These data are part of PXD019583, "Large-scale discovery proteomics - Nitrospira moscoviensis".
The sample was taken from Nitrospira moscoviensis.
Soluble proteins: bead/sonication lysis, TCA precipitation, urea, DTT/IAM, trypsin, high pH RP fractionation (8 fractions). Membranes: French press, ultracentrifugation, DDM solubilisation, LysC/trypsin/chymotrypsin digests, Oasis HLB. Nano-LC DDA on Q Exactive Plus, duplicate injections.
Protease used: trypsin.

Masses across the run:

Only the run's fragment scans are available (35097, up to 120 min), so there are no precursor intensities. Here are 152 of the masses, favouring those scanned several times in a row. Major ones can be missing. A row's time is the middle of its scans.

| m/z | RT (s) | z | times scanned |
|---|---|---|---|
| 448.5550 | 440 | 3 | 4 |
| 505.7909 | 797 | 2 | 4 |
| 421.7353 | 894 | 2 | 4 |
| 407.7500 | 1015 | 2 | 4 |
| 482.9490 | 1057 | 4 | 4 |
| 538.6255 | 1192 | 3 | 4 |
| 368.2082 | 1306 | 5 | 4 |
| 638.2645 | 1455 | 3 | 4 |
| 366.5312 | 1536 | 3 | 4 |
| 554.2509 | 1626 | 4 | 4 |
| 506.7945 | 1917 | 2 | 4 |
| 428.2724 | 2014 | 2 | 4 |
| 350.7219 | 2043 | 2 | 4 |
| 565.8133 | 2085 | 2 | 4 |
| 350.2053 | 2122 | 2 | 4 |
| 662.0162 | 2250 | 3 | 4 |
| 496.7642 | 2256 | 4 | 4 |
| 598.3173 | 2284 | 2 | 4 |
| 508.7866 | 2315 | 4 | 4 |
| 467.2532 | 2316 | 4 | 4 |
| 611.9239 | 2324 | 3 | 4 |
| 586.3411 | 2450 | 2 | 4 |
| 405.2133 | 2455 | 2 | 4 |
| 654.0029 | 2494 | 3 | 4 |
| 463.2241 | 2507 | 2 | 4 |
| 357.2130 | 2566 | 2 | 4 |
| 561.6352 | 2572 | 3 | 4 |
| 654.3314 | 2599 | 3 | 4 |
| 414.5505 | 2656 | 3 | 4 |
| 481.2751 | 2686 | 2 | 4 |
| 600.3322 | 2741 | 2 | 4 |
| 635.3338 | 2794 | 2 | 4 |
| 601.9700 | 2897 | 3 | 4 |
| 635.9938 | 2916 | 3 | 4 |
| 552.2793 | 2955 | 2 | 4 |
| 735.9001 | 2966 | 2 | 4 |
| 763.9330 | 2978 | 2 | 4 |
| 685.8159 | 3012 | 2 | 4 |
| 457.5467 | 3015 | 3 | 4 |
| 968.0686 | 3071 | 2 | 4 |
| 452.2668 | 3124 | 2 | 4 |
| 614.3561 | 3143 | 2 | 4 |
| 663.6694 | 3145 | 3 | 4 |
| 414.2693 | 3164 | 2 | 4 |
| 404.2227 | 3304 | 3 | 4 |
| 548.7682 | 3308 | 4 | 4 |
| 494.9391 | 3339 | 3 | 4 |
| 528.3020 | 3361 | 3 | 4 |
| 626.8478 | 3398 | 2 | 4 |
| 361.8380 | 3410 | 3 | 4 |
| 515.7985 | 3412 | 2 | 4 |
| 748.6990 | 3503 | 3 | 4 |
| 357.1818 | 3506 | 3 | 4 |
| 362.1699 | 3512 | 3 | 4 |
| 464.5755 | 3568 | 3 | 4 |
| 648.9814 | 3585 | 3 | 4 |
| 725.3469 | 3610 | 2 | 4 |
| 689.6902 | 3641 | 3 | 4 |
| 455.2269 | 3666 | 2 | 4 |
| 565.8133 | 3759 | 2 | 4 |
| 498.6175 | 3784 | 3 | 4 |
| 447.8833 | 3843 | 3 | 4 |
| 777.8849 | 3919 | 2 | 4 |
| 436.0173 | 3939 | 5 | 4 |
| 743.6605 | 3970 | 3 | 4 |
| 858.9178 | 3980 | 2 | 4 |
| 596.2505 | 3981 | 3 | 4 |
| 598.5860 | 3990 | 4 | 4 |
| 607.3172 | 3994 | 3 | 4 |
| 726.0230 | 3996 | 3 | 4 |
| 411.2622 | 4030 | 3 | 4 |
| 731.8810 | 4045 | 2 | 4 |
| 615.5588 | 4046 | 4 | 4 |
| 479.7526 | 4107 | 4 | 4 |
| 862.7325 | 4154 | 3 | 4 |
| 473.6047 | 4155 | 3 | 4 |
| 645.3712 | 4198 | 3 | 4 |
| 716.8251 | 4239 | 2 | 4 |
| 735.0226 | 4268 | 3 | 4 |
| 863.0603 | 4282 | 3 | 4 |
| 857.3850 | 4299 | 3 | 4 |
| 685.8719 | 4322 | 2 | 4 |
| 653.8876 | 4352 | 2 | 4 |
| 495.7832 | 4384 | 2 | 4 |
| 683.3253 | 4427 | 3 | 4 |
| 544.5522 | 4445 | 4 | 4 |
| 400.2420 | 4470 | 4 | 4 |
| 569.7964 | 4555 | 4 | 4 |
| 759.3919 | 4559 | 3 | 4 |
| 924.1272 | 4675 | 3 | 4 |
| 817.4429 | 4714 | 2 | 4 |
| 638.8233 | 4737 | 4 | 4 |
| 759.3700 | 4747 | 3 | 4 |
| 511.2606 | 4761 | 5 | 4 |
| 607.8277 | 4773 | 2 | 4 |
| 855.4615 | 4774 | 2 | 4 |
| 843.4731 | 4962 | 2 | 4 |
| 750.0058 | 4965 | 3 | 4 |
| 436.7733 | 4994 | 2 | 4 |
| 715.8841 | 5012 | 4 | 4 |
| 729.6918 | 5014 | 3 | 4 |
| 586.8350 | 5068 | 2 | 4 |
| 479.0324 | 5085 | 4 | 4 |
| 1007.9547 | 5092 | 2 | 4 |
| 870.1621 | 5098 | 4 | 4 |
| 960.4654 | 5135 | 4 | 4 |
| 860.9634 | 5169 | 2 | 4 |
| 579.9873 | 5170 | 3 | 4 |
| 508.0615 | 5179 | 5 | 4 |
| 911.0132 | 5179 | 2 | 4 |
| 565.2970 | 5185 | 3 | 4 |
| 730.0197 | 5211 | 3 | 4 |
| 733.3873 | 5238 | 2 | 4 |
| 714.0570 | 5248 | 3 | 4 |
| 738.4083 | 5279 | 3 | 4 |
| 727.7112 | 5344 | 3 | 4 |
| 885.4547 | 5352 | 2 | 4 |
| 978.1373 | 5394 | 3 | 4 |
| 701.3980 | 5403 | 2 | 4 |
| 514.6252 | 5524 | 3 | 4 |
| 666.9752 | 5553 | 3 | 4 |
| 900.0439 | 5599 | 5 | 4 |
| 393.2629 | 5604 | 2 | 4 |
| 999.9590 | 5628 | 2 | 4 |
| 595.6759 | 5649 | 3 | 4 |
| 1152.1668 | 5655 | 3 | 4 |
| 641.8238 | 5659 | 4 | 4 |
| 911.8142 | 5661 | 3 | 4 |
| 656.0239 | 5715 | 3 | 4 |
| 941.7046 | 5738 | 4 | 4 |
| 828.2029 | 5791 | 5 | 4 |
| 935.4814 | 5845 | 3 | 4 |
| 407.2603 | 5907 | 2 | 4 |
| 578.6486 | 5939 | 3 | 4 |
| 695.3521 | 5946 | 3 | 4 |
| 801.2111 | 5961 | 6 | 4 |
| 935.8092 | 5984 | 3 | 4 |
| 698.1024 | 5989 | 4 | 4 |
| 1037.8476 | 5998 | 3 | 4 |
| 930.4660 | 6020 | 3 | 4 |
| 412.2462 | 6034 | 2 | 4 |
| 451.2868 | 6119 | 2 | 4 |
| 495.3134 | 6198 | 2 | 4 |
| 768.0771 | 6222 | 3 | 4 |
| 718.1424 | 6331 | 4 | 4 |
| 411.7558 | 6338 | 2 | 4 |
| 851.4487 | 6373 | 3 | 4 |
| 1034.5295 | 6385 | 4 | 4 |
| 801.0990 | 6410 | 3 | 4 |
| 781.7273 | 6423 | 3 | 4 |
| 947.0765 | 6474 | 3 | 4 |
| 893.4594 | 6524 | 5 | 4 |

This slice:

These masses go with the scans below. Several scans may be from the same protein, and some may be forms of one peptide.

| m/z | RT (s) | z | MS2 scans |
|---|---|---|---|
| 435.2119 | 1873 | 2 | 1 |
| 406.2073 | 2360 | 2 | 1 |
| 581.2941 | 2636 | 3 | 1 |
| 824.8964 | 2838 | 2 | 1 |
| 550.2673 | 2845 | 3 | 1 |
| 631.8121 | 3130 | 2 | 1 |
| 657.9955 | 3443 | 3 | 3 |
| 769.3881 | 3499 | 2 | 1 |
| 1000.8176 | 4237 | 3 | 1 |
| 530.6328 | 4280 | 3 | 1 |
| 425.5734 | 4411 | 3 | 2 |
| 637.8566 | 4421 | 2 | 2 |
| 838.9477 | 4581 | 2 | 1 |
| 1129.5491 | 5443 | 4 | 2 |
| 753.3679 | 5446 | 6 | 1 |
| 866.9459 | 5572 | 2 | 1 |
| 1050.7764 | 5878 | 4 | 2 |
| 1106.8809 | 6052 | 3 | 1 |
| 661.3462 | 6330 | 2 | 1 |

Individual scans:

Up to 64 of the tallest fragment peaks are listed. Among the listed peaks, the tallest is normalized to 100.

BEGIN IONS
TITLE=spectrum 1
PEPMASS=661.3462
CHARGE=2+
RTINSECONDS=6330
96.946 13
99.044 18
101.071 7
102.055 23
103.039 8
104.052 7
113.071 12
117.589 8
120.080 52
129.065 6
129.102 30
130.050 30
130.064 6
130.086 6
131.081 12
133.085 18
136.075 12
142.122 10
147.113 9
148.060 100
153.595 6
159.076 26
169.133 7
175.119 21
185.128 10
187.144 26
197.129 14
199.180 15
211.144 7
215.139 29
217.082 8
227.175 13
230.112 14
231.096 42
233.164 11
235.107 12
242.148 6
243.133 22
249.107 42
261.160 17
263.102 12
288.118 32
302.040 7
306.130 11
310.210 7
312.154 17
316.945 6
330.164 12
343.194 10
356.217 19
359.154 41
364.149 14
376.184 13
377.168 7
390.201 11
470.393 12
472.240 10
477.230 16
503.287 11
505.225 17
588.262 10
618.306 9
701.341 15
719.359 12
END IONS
Likeliest peptide: LTDFLELLAGTE
Est. probability: 0.99
Protein: PIN domain-containing protein (NITMOv2_1573, A0A0K2GAM6)
Peaks accounted for: 101.071 is int. AG-CO, 102.055 is Imm-E, 120.080 is Imm-F, 129.065 is int. AG, 130.050 is y1-H2O, 131.081 is int. GT-CO, 148.060 is y1, 159.076 is int. GT, 185.128 is int. LA, 187.144 is a2, 197.129 is b2-H2O, 199.180 is int. LL-CO, 215.139 is b2, 217.082 is int. TD, 227.175 is int. LL, 230.112 is int. AGT, 231.096 is y2-H2O, 233.164 is int. FL-CO, 235.107 is int. DF-CO, 242.148 is int. LAG, 243.133 is int. LE, 249.107 is y2, 261.160 is int. FL, 263.102 is int. DF, 288.118 is y3-H2O, 306.130 is y3, 312.154 is b3-H2O, 330.164 is b3, 343.194 is int. LAGT, 356.217 is int. LEL, 359.154 is y4-H2O, 364.149 is int. TDF, 376.184 is int. DFL, 377.168 is y4, 390.201 is int. FLE, 472.240 is y5-H2O, 477.230 is b4, 503.287 is int. FLEL, 505.225 is int. DFLE, 701.341 is b6-H2O, 719.359 is b6

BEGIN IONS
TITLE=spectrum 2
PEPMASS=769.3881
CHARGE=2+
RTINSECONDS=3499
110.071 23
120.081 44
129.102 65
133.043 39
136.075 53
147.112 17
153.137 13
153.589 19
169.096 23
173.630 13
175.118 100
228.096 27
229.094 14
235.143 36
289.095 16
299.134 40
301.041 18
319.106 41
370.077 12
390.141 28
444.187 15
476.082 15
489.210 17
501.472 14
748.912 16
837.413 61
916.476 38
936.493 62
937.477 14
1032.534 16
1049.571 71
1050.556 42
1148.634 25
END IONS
Likeliest peptide: TGC(cam)AVLVNTSFNVR
Est. probability: 0.90
Protein: Carbamoyltransferase (NITMOv2_0344, A0A0K2G849)
Peaks accounted for: 120.081 is Imm-F, 133.043 is Imm-C(cam), 175.118 is y1, 289.095 is int. GC(cam)A, 319.106 is b3, 390.141 is b4, 489.210 is b5, 837.413 is y7, 936.493 is y8, 1032.534 is y9-NH3, 1049.571 is y9, 1148.634 is y10

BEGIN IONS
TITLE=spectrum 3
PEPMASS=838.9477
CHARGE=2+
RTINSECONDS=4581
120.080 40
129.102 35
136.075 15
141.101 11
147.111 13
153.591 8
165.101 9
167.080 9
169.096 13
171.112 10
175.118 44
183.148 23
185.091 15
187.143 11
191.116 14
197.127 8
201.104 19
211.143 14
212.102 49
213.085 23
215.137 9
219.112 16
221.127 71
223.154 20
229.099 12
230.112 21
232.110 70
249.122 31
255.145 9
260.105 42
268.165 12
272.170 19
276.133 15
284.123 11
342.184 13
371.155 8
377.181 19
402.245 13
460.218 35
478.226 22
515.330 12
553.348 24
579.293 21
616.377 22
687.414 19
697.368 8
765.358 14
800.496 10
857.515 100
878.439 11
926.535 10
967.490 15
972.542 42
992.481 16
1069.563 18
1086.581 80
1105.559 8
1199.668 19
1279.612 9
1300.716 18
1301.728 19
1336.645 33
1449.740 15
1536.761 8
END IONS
Likeliest peptide: TFQTINN(deam)GLATLNIR
Est. probability: 0.99
Protein: BNR repeat protein (NITMOv2_0429, A0A0K2G7F3)
Peaks accounted for: 120.080 is Imm-F, 171.112 is int. GL, 175.118 is y1, 187.143 is int. TI-CO, 197.127 is int. TI-H2O, 212.102 is int. QT-H2O, 215.137 is int. TI, 221.127 is a2, 230.112 is int. QT, 249.122 is b2, 276.133 is int. FQ, 377.181 is b3, 402.245 is y3, 460.218 is b4-H2O, 478.226 is b4, 515.330 is y4, 616.377 is y5, 687.414 is y6, 800.496 is y7, 857.515 is y8, 972.542 is y9, 1069.563 is y10-NH3, 1086.581 is y10, 1199.668 is y11, 1300.716 is y12, 1301.728 is y12 iso1

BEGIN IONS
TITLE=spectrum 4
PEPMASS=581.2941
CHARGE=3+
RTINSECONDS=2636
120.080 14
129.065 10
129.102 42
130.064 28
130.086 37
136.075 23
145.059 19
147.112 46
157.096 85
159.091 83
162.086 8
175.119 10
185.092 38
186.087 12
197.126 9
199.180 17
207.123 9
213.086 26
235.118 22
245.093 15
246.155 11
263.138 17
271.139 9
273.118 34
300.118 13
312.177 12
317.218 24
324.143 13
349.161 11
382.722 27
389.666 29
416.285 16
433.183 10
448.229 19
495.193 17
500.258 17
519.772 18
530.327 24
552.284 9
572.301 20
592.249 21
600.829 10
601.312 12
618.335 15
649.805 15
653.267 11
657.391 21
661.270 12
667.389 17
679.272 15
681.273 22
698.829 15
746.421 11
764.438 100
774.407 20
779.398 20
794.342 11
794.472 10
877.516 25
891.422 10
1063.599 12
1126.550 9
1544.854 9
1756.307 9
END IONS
Likeliest peptide: SPDGGQHWLPHNVGLK
Est. probability: 0.99
Protein: BNR repeat protein (NITMOv2_0429, A0A0K2G7F3)
Peaks accounted for: 129.102 is y1-H2O, 130.086 is y1-NH3, 147.112 is y1, 157.096 is a2, 159.091 is Imm-W, 185.092 is b2, 186.087 is int. GQ, 207.123 is int. PH-CO, 213.086 is int. PD, 235.118 is int. PH, 271.139 is int. NVG, 300.118 is b3, 317.218 is y3, 324.143 is int. HW, 349.161 is int. PHN, 382.722 is y7 2+, 416.285 is y4, 433.183 is b8 2+, 448.229 is int. PHNV, 530.327 is y5, 552.284 is y15 3+, 592.249 is int. PDGGQH, 600.829 is y10 2+, 618.335 is int. PHNVGL, 661.270 is b7-H2O, 667.389 is y6, 679.272 is b7, 764.438 is y7, 779.398 is y14 2+, 877.516 is y8, 1063.599 is y9

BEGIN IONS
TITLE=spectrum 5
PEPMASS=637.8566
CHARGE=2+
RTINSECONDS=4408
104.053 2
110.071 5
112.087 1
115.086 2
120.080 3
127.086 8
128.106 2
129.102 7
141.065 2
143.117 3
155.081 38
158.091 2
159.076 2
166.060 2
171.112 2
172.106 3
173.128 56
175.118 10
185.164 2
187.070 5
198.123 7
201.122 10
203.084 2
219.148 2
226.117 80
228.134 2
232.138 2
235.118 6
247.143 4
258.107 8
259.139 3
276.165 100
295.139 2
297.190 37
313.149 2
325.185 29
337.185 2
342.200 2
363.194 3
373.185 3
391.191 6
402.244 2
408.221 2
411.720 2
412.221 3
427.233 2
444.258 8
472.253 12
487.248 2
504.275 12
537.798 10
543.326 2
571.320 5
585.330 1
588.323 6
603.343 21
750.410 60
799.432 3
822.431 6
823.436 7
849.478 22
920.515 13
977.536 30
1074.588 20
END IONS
Likeliest peptide: SLPGAVFVLDTR
Est. probability: 0.99
Protein: Small ribosomal subunit protein uS2 (rpsB, A0A0K2GB56)
Peaks accounted for: 112.087 is Imm-R-NH3, 120.080 is Imm-F, 127.086 is int. PG-CO, 143.117 is int. AV-CO, 155.081 is int. PG, 158.091 is y1-NH3, 171.112 is int. AV, 173.128 is a2, 175.118 is y1, 201.122 is b2, 219.148 is int. VF-CO, 226.117 is int. PGA, 228.134 is int. GAV, 247.143 is int. VF, 259.139 is y2-NH3, 276.165 is y2, 325.185 is int. PGAV, 337.185 is b4-H2O, 373.185 is y3-H2O, 391.191 is y3, 408.221 is b5-H2O, 472.253 is int. PGAVF, 487.248 is y4-NH3, 504.275 is y4, 537.798 is y10 2+, 571.320 is int. PGAVFV, 585.330 is y5-H2O, 603.343 is y5, 750.410 is y6, 849.478 is y7, 920.515 is y8, 977.536 is y9, 1074.588 is y10

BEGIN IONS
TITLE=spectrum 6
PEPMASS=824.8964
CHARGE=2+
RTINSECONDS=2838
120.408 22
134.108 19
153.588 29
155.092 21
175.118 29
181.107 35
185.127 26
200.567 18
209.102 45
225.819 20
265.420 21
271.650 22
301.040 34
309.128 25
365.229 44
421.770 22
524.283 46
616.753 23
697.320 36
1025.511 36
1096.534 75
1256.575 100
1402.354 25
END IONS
Likeliest peptide: AIAHC(cam)AK(fo)VMDFTTR
Est. probability: 0.85
Protein: Bacterioferritin (bfrA, A0A0K2G9N6)
Peaks accounted for: 175.118 is y1, 181.107 is int. AH-CO, 185.127 is b2, 209.102 is int. AH, 524.283 is y4, 697.320 is y11 2+, 1025.511 is y8, 1096.534 is y9, 1256.575 is y10

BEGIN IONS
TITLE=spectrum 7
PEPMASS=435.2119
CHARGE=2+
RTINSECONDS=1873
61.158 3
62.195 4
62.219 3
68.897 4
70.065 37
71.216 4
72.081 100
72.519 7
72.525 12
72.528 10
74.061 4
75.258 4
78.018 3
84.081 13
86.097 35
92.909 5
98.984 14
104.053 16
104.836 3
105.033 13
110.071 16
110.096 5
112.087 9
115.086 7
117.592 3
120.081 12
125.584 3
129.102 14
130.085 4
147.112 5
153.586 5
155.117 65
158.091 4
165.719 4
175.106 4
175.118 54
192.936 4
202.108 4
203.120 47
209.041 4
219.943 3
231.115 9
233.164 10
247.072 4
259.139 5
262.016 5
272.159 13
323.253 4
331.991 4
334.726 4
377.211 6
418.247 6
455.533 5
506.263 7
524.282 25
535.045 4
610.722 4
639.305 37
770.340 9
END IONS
Likeliest peptide: VMDFTTR
Est. probability: 0.99
Protein: Bacterioferritin (bfrA, A0A0K2G9N6)
Peaks accounted for: 72.081 is Imm-V, 74.061 is Imm-T, 104.053 is Imm-M, 112.087 is Imm-R-NH3, 120.081 is Imm-F, 158.091 is y1-NH3, 175.118 is y1, 203.120 is a2, 231.115 is b2, 247.072 is int. MD, 259.139 is y2-NH3, 377.211 is y3, 506.263 is y4-H2O, 524.282 is y4, 639.305 is y5, 770.340 is y6

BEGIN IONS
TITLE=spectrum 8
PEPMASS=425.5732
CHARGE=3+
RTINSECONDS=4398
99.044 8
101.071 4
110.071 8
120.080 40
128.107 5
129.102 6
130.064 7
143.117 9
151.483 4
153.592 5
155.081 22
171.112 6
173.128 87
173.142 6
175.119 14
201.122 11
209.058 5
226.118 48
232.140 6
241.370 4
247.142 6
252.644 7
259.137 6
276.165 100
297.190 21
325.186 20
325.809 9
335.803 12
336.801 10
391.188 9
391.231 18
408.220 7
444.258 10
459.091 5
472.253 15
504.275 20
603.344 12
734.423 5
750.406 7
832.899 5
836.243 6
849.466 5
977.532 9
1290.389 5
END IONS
The same neutral mass as scan 5, in a different charge state and at about the same time. Shared peaks include that scan's b2, y1, y2, y3, y4, y5, y6 and y9.
Likeliest peptide: SLPGAVFVLDTR
Est. probability: 0.99
Protein: Small ribosomal subunit protein uS2 (rpsB, A0A0K2GB56)
Peaks accounted for: 120.080 is Imm-F, 143.117 is int. AV-CO, 155.081 is int. PG, 171.112 is int. AV, 173.128 is a2, 175.119 is y1, 201.122 is b2, 226.118 is int. PGA, 247.142 is int. VF, 252.644 is y4 2+, 259.137 is y2-NH3, 276.165 is y2, 325.186 is int. PGAV, 391.188 is y3, 408.220 is b5-H2O, 472.253 is int. PGAVF, 504.275 is y4, 603.344 is y5, 750.406 is y6, 977.532 is y9

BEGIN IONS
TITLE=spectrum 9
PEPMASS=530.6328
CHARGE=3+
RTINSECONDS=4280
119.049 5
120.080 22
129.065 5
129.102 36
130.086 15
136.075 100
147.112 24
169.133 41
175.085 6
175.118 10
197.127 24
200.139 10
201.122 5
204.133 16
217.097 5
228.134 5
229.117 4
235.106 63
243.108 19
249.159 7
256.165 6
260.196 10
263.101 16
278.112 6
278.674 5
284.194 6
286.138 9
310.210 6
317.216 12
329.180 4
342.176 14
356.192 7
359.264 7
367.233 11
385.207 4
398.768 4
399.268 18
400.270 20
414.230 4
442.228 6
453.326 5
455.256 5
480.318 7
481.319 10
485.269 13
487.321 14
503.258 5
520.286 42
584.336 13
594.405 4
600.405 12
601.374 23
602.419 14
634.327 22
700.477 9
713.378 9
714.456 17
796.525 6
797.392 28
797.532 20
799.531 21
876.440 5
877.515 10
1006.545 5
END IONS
Likeliest peptide: AKEGVVEYLNQVLK
Est. probability: 0.99
Protein: Bacterioferritin (bfrA, A0A0K2G9N6)
Peaks accounted for: 129.102 is y1-H2O, 130.086 is y1-NH3, 136.075 is Imm-Y, 147.112 is y1, 200.139 is b2, 256.165 is int. GVV, 260.196 is y2, 286.138 is int. EGV, 329.180 is b3, 342.176 is int. NQV, 356.192 is int. LNQ, 359.264 is y3, 385.207 is int. EGVV, 414.230 is int. KEGV, 455.256 is int. LNQV, 485.269 is b5, 487.321 is y4, 584.336 is b6, 713.378 is b7, 876.440 is b8, 877.515 is y7, 1006.545 is y8

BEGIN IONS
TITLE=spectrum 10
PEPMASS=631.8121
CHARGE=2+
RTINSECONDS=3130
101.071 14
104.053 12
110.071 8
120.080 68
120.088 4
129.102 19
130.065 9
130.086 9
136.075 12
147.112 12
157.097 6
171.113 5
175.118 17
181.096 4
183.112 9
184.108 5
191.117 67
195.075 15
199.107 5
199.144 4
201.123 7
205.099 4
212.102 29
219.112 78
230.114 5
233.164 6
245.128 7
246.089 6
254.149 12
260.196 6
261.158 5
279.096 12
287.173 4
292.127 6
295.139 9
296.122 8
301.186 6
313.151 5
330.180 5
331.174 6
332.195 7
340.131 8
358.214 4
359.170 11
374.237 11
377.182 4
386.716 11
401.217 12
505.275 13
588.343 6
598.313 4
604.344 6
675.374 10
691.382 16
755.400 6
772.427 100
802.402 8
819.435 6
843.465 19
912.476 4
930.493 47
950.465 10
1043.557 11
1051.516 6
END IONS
Likeliest peptide: NPTMQSVMNLK
Est. probability: 0.99
Protein: Carbamoyltransferase (NITMOv2_0344, A0A0K2G849)
Peaks accounted for: 101.071 is Imm-Q, 104.053 is Imm-M, 129.102 is y1-H2O, 130.086 is y1-NH3, 147.112 is y1, 184.108 is a2, 195.075 is b2-NH3, 212.102 is b2, 260.196 is y2, 295.139 is b3-H2O, 296.122 is b3-NH3, 313.151 is b3, 359.170 is int. MNL, 374.237 is y3, 401.217 is y7-H2O 2+, 505.275 is y4, 604.344 is y5, 691.382 is y6, 802.402 is y7-NH3, 819.435 is y7, 950.465 is y8, 1051.516 is y9
Looks chimeric with: AFLSAPSTLAQR [z=2] - 175.118 is y1, 219.112 is b2, 332.195 is b3, 588.343 is y5, 675.374 is y6, 772.427 is y7, 843.465 is y8, 930.493 is y9

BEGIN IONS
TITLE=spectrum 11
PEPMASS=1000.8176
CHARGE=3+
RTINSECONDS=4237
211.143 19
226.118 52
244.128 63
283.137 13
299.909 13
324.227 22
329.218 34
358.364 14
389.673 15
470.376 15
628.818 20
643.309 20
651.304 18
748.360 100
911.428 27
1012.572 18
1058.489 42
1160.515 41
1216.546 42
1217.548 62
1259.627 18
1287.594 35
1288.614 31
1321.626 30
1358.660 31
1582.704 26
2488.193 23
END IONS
Likeliest peptide: VGSLPILFGEHHESHAASAFYPSPYER via the M+2 peak
Est. probability: 0.90
Protein: Carbamoyltransferase (NITMOv2_0344, A0A0K2G849)
Peaks accounted for: 211.143 is int. LP, 226.118 is b3-H2O, 244.128 is b3, 324.227 is int. LPI, 651.304 is y5, 748.360 is y6, 911.428 is y7, 1058.489 is y8, 1216.546 is y10, 1217.548 is y10 iso1, 1287.594 is y11, 1321.626 is y23 2+, 1358.660 is y12, 1582.704 is y14

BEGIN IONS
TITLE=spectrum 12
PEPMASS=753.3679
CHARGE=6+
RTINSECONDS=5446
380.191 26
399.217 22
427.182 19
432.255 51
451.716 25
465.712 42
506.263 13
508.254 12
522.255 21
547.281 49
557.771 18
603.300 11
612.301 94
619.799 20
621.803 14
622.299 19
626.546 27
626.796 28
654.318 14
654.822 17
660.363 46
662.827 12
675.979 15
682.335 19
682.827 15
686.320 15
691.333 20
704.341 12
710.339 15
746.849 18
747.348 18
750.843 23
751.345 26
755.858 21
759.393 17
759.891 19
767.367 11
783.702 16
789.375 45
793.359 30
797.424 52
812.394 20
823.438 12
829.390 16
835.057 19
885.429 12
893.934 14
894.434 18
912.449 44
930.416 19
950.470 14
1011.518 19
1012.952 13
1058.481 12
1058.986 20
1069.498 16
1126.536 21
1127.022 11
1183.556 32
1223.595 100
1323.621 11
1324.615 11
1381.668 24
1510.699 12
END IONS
Likeliest peptide: LHEHFEHLAQEEVGHSSGLIDHILYLEGTPDVDHLDAVSR
Est. probability: 0.99
Protein: Bacterioferritin (bfrA, A0A0K2G9N6)
Peaks accounted for: 380.191 is b3, 399.217 is y7 2+, 427.182 is int. PDVD, 432.255 is y4, 465.712 is b7 2+, 506.263 is y9 2+, 522.255 is b8 2+, 547.281 is y5, 557.771 is b9 2+, 603.300 is y11-H2O 2+, 612.301 is y11 2+, 621.803 is b10 2+, 622.299 is b10 2+ iso1, 654.318 is y12-NH3 2+, 654.822 is y12-NH3 2+ iso1, 660.363 is y6, 662.827 is y12 2+, 682.335 is y13-H2O 2+, 682.827 is y13-NH3 2+, 686.320 is b11 2+, 691.333 is y13 2+, 746.849 is y14-H2O 2+, 747.348 is y14-NH3 2+, 750.843 is b12 2+, 751.345 is b12 2+ iso1, 755.858 is y14 2+, 789.375 is b21 3+, 793.359 is b6, 797.424 is y7, 812.394 is y15 2+, 835.057 is b22 3+, 893.934 is y16 2+, 894.434 is y8-H2O, 912.449 is y8, 930.416 is b7, 950.470 is y17 2+, 1011.518 is y9, 1012.952 is b18 2+, 1069.498 is b19 2+, 1126.536 is y10, 1183.556 is b21 2+, 1223.595 is y11, 1381.668 is y13, 1510.699 is y14

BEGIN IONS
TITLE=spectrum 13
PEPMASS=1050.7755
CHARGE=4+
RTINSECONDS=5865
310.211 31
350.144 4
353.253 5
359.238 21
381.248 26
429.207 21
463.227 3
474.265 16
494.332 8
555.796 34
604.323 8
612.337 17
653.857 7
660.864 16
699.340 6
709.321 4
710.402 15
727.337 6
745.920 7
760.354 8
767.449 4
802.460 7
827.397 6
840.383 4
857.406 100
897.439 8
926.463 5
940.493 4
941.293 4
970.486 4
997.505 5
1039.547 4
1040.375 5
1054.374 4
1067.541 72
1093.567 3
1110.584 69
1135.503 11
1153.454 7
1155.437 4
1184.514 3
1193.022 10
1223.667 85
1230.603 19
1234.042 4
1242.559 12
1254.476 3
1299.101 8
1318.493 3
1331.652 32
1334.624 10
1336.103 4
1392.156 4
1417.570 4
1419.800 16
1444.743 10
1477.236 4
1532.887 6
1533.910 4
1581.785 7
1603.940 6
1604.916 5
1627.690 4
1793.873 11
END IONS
Likeliest peptide: IAVQEANRLDIPVIAIVDSNC(cam)DPDHITYPIPGNDDAIR
Est. probability: 0.99
Protein: Small ribosomal subunit protein uS2 (rpsB, A0A0K2GB56)
Peaks accounted for: 310.211 is int. IPV, 350.144 is int. PDH, 359.238 is y3, 381.248 is int. PVIA, 429.207 is y8 2+, 463.227 is int. PDHI, 474.265 is y4, 494.332 is int. PVIAI, 555.796 is b10 2+, 612.337 is b6, 660.864 is b12 2+, 710.402 is b13 2+, 727.337 is int. PDHITY, 760.354 is y7, 802.460 is b15 2+, 840.383 is y8-NH3, 857.406 is y8, 897.439 is y16 2+, 970.486 is y9, 1067.541 is y10, 1093.567 is b10-NH3, 1110.584 is b10, 1135.503 is y20 2+, 1184.514 is y21-NH3 2+, 1193.022 is y21 2+, 1223.667 is b11, 1230.603 is y11, 1234.042 is y22-NH3 2+, 1242.559 is y22 2+, 1299.101 is y23 2+, 1331.652 is y12, 1334.624 is y24 2+, 1419.800 is b13, 1444.743 is y13, 1477.236 is b27-NH3 2+, 1532.887 is b14, 1581.785 is y14, 1793.873 is y16

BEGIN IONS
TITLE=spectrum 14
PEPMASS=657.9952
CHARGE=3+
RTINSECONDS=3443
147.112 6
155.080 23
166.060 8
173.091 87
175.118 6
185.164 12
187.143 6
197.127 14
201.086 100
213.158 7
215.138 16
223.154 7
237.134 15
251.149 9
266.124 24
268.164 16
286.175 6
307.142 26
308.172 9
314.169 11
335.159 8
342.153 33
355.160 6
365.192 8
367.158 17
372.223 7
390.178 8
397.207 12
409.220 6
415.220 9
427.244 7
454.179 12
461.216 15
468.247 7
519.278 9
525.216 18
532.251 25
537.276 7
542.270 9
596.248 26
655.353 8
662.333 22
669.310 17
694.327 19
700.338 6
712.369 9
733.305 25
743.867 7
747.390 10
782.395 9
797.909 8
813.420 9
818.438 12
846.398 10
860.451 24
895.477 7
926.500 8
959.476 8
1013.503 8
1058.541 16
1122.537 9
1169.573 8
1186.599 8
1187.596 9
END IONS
Likeliest peptide: AELTAVHQYLLHAAM(ox)C(cam)K
Est. probability: 0.99
Protein: Bacterioferritin (bfrA, A0A0K2G9N6)
Peaks accounted for: 147.112 is y1, 173.091 is a2, 187.143 is int. LT-CO, 197.127 is int. LT-H2O, 201.086 is b2, 215.138 is int. LT, 223.154 is int. LH-CO, 237.134 is int. VH, 251.149 is int. LH, 266.124 is int. HQ, 286.175 is a3, 307.142 is y2, 308.172 is int. AVH, 314.169 is b3, 335.159 is y6-CH4SO 2+, 365.192 is int. VHQ, 367.158 is y6 2+, 390.178 is y3-CH4SO, 397.207 is b4-H2O, 409.220 is int. TAVH, 415.220 is b4, 454.179 is y3, 461.216 is y4-CH4SO, 468.247 is b5-H2O, 525.216 is y4, 532.251 is y5-CH4SO, 542.270 is int. HQYL, 596.248 is y5, 662.333 is y11-CH4SO 2+, 669.310 is y6-CH4SO, 694.327 is y11 2+, 733.305 is y6, 743.867 is y12 2+, 782.395 is y7-CH4SO, 846.398 is y7, 895.477 is y8-CH4SO, 959.476 is y8, 1013.503 is b9, 1058.541 is y9-CH4SO, 1122.537 is y9, 1186.599 is y10-CH4SO, 1187.596 is y10-CH4SO iso1

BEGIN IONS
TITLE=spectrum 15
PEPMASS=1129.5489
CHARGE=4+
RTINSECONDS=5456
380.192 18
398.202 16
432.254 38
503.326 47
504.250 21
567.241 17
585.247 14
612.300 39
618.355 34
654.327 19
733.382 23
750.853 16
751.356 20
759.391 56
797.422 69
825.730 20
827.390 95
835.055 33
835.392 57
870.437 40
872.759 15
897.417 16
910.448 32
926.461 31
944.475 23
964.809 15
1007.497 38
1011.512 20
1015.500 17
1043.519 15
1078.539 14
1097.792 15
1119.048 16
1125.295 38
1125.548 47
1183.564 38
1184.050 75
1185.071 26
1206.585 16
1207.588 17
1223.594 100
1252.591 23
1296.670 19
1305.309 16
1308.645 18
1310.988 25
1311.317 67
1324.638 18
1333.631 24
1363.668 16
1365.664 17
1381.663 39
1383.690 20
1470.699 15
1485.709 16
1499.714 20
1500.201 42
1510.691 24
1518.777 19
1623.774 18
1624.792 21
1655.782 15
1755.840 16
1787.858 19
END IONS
Same neutral mass as scan 12, in a different charge state and at about the same time. Recurring here: that scan's b22 3+, y4, y7, y9, y11, y11 2+, y13 and y14.
Likeliest peptide: LHEHFEHLAQEEVGHSSGLIDHILYLEGTPDVDHLDAVSR
Est. probability: 0.90
Protein: Bacterioferritin (bfrA, A0A0K2G9N6)
Peaks accounted for: 380.192 is b3, 432.254 is y4, 504.250 is y14 3+, 612.300 is y11 2+, 654.327 is y12-NH3 2+, 750.853 is b12 2+, 751.356 is b12 2+ iso1, 797.422 is y7, 835.055 is b22 3+, 835.392 is b22 3+ iso1, 872.759 is b23 3+, 897.417 is b15 2+, 910.448 is b24 3+, 964.809 is b25 3+, 1011.512 is y9, 1015.500 is a8, 1043.519 is b8, 1125.295 is precursor-NH3 4+, 1125.548 is precursor-NH3 4+ iso1, 1183.564 is b21 2+, 1206.585 is y11-NH3, 1207.588 is y11-NH3 iso1, 1223.594 is y11, 1308.645 is b23 2+, 1324.638 is y12, 1333.631 is y36 3+, 1363.668 is y13-H2O, 1381.663 is y13, 1499.714 is y28-NH3 2+, 1510.691 is y14, 1623.774 is y15

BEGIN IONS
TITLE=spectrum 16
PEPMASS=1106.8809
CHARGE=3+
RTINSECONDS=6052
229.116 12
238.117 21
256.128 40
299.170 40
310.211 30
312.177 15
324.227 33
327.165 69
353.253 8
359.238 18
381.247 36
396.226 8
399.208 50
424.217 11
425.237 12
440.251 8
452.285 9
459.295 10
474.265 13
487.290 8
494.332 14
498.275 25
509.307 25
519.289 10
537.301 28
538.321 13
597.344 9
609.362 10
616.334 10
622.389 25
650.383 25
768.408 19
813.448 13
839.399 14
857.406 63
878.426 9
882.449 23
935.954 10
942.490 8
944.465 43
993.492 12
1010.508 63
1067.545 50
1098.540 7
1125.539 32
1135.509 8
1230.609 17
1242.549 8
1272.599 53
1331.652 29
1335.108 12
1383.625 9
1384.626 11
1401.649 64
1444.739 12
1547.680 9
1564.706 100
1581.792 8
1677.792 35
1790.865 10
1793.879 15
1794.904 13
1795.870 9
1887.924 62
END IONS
Relative to scan 13, the neutral mass is about 881.45 Da lighter. The peaks in common include that scan's y10, y11, y12, y13, y14, y16, y20 2+ and y22 2+.
Likeliest peptide: LDIPVIAIVDSNC(cam)DPDHITYPIPGNDDAIR
Est. probability: 0.90
Protein: Small ribosomal subunit protein uS2 (rpsB, A0A0K2GB56)
Peaks accounted for: 229.116 is b2, 359.238 is y3, 474.265 is y4, 538.321 is b5, 839.399 is y8-H2O, 857.406 is y8, 1067.545 is y10, 1135.509 is y20 2+, 1230.609 is y11, 1242.549 is y22 2+, 1331.652 is y12, 1444.739 is y13, 1581.792 is y14, 1793.879 is y16

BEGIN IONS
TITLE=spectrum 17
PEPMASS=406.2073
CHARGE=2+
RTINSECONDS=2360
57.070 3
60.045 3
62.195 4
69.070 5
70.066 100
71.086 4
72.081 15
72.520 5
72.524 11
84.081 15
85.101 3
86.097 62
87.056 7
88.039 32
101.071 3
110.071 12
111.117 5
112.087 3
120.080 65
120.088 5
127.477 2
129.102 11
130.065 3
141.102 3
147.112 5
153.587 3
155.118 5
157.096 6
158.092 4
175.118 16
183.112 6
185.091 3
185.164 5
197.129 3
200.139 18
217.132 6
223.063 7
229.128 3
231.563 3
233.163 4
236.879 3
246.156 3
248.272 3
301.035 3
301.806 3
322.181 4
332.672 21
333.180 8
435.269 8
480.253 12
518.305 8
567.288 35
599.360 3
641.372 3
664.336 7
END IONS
Likeliest peptide: FPSFSAR
Est. probability: 0.98
Protein: BNR repeat protein (NITMOv2_0429, A0A0K2G7F3)
Peaks accounted for: 60.045 is Imm-S, 70.066 is Imm-P, 112.087 is Imm-R-NH3, 120.080 is Imm-F, 157.096 is int. PS-CO, 158.092 is y1-NH3, 175.118 is y1, 185.091 is int. PS, 217.132 is a2, 229.128 is y2-NH3, 246.156 is y2, 332.672 is y6 2+, 333.180 is y3, 480.253 is y4, 567.288 is y5, 664.336 is y6

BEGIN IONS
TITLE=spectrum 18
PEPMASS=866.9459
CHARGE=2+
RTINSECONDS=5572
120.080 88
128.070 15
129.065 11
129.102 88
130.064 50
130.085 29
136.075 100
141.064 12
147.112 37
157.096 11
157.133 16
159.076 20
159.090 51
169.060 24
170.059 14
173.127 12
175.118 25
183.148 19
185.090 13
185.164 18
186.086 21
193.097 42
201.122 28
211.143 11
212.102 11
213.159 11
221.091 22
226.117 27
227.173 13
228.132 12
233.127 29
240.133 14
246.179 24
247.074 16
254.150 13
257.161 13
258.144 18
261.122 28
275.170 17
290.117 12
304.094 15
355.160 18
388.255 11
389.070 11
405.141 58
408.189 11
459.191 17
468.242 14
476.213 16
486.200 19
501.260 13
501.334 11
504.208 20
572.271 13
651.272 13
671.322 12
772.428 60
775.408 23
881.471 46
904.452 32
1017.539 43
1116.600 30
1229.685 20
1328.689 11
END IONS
Likeliest peptide: TGMDVLVIENC(cam)LLQK
Est. probability: 0.99
Protein: Carbamoyltransferase (NITMOv2_0344, A0A0K2G849)
Peaks accounted for: 129.102 is y1-H2O, 130.085 is y1-NH3, 141.064 is b2-H2O, 147.112 is y1, 159.076 is b2, 257.161 is y2-H2O, 258.144 is y2-NH3, 275.170 is y2, 290.117 is b3, 304.094 is int. GMD, 388.255 is y3, 405.141 is b4, 476.213 is a5, 486.200 is b5-H2O, 501.334 is y4, 504.208 is b5, 775.408 is y6, 904.452 is y7, 1017.539 is y8, 1116.600 is y9, 1229.685 is y10

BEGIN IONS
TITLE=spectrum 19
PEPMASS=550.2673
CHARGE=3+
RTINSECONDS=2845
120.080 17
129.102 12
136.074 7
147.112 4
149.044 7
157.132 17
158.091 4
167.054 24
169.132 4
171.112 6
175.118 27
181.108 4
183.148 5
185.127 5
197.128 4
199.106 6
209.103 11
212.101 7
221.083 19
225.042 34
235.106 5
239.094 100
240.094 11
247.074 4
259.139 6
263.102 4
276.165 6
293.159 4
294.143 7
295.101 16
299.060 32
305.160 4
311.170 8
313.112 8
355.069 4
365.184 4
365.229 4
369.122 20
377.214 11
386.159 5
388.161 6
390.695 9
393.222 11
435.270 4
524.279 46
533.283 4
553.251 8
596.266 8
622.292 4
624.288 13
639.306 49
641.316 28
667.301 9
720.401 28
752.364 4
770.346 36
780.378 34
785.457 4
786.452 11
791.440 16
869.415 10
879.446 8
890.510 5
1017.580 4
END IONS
The same neutral mass as scan 6, at another charge and at about the same time. Recurring here: that scan's b2, y1 and y4.
Likeliest peptide: AIAHC(cam)AK(fo)VMDFTTR
Est. probability: 0.90
Protein: Bacterioferritin (bfrA, A0A0K2G9N6)
Peaks accounted for: 120.080 is Imm-F, 157.132 is a2, 158.091 is y1-NH3, 175.118 is y1, 185.127 is b2, 259.139 is y2-NH3, 276.165 is y2, 365.229 is a4, 377.214 is y3, 388.161 is int. C(cam)AK(fo), 390.695 is b7 2+, 393.222 is b4, 524.279 is y4, 553.251 is b5, 624.288 is b6, 639.306 is y5, 770.346 is y6, 780.378 is b7, 869.415 is y7, 879.446 is b8

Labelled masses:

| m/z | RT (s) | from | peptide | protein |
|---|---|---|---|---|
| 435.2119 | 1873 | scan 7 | VMDFTTR | bfrA |
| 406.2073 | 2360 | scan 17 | FPSFSAR | BNR repeat protein (A0A0K2G7F3) |
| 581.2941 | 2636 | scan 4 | SPDGGQHWLPHNVGLK | BNR repeat protein (A0A0K2G7F3) |
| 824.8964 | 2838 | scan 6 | AIAHC(cam)AK(fo)VMDFTTR | bfrA |
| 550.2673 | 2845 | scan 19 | AIAHC(cam)AK(fo)VMDFTTR | bfrA |
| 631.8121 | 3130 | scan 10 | NPTMQSVMNLK | Carbamoyltransferase (A0A0K2G849) |
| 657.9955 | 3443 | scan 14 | AELTAVHQYLLHAAM(ox)C(cam)K | bfrA |
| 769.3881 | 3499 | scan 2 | TGC(cam)AVLVNTSFNVR | Carbamoyltransferase (A0A0K2G849) |
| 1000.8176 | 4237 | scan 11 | VGSLPILFGEHHESHAASAFYPSPYER via the M+2 peak | Carbamoyltransferase (A0A0K2G849) |
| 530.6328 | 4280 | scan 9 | AKEGVVEYLNQVLK | bfrA |
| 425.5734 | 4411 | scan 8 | SLPGAVFVLDTR | rpsB |
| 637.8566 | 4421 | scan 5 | SLPGAVFVLDTR | rpsB |
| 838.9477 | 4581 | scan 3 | TFQTINN(deam)GLATLNIR | BNR repeat protein (A0A0K2G7F3) |
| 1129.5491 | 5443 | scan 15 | LHEHFEHLAQEEVGHSSGLIDHILYLEGTPDVDHLDAVSR | bfrA |
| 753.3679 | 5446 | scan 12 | LHEHFEHLAQEEVGHSSGLIDHILYLEGTPDVDHLDAVSR | bfrA |
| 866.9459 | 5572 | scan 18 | TGMDVLVIENC(cam)LLQK | Carbamoyltransferase (A0A0K2G849) |
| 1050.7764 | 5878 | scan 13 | IAVQEANRLDIPVIAIVDSNC(cam)DPDHITYPIPGNDDAIR | rpsB |
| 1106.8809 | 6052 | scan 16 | LDIPVIAIVDSNC(cam)DPDHITYPIPGNDDAIR | rpsB |
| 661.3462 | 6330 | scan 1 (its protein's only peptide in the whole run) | LTDFLELLAGTE | PIN domain-containing protein (A0A0K2GAM6) (rests on one peptide) |

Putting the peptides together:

- Scans 2, 10, 11 and 18: 4 peptides of Carbamoyltransferase (NITMOv2_0344, A0A0K2G849). These scans cover residues 124-150, 441-451, 551-564 and 582-596 of its 615 residues.
- Scans 3, 4 and 17: 3 peptides of BNR repeat protein (NITMOv2_0429, A0A0K2G7F3). These scans cover residues 70-76, 103-118 and 293-307 of its 352 residues.
- Scans 5, 8, 13 and 16: 3 peptides of Small ribosomal subunit protein uS2 (rpsB, A0A0K2GB56). These scans cover residues 156-167 and 171-208 of its 257 residues.
- Scans 6, 7, 9, 12, 14, 15 and 19: 5 peptides of Bacterioferritin (bfrA, A0A0K2G9N6). These scans cover residues 3-33, 40-79 and 104-117 of its 156 residues.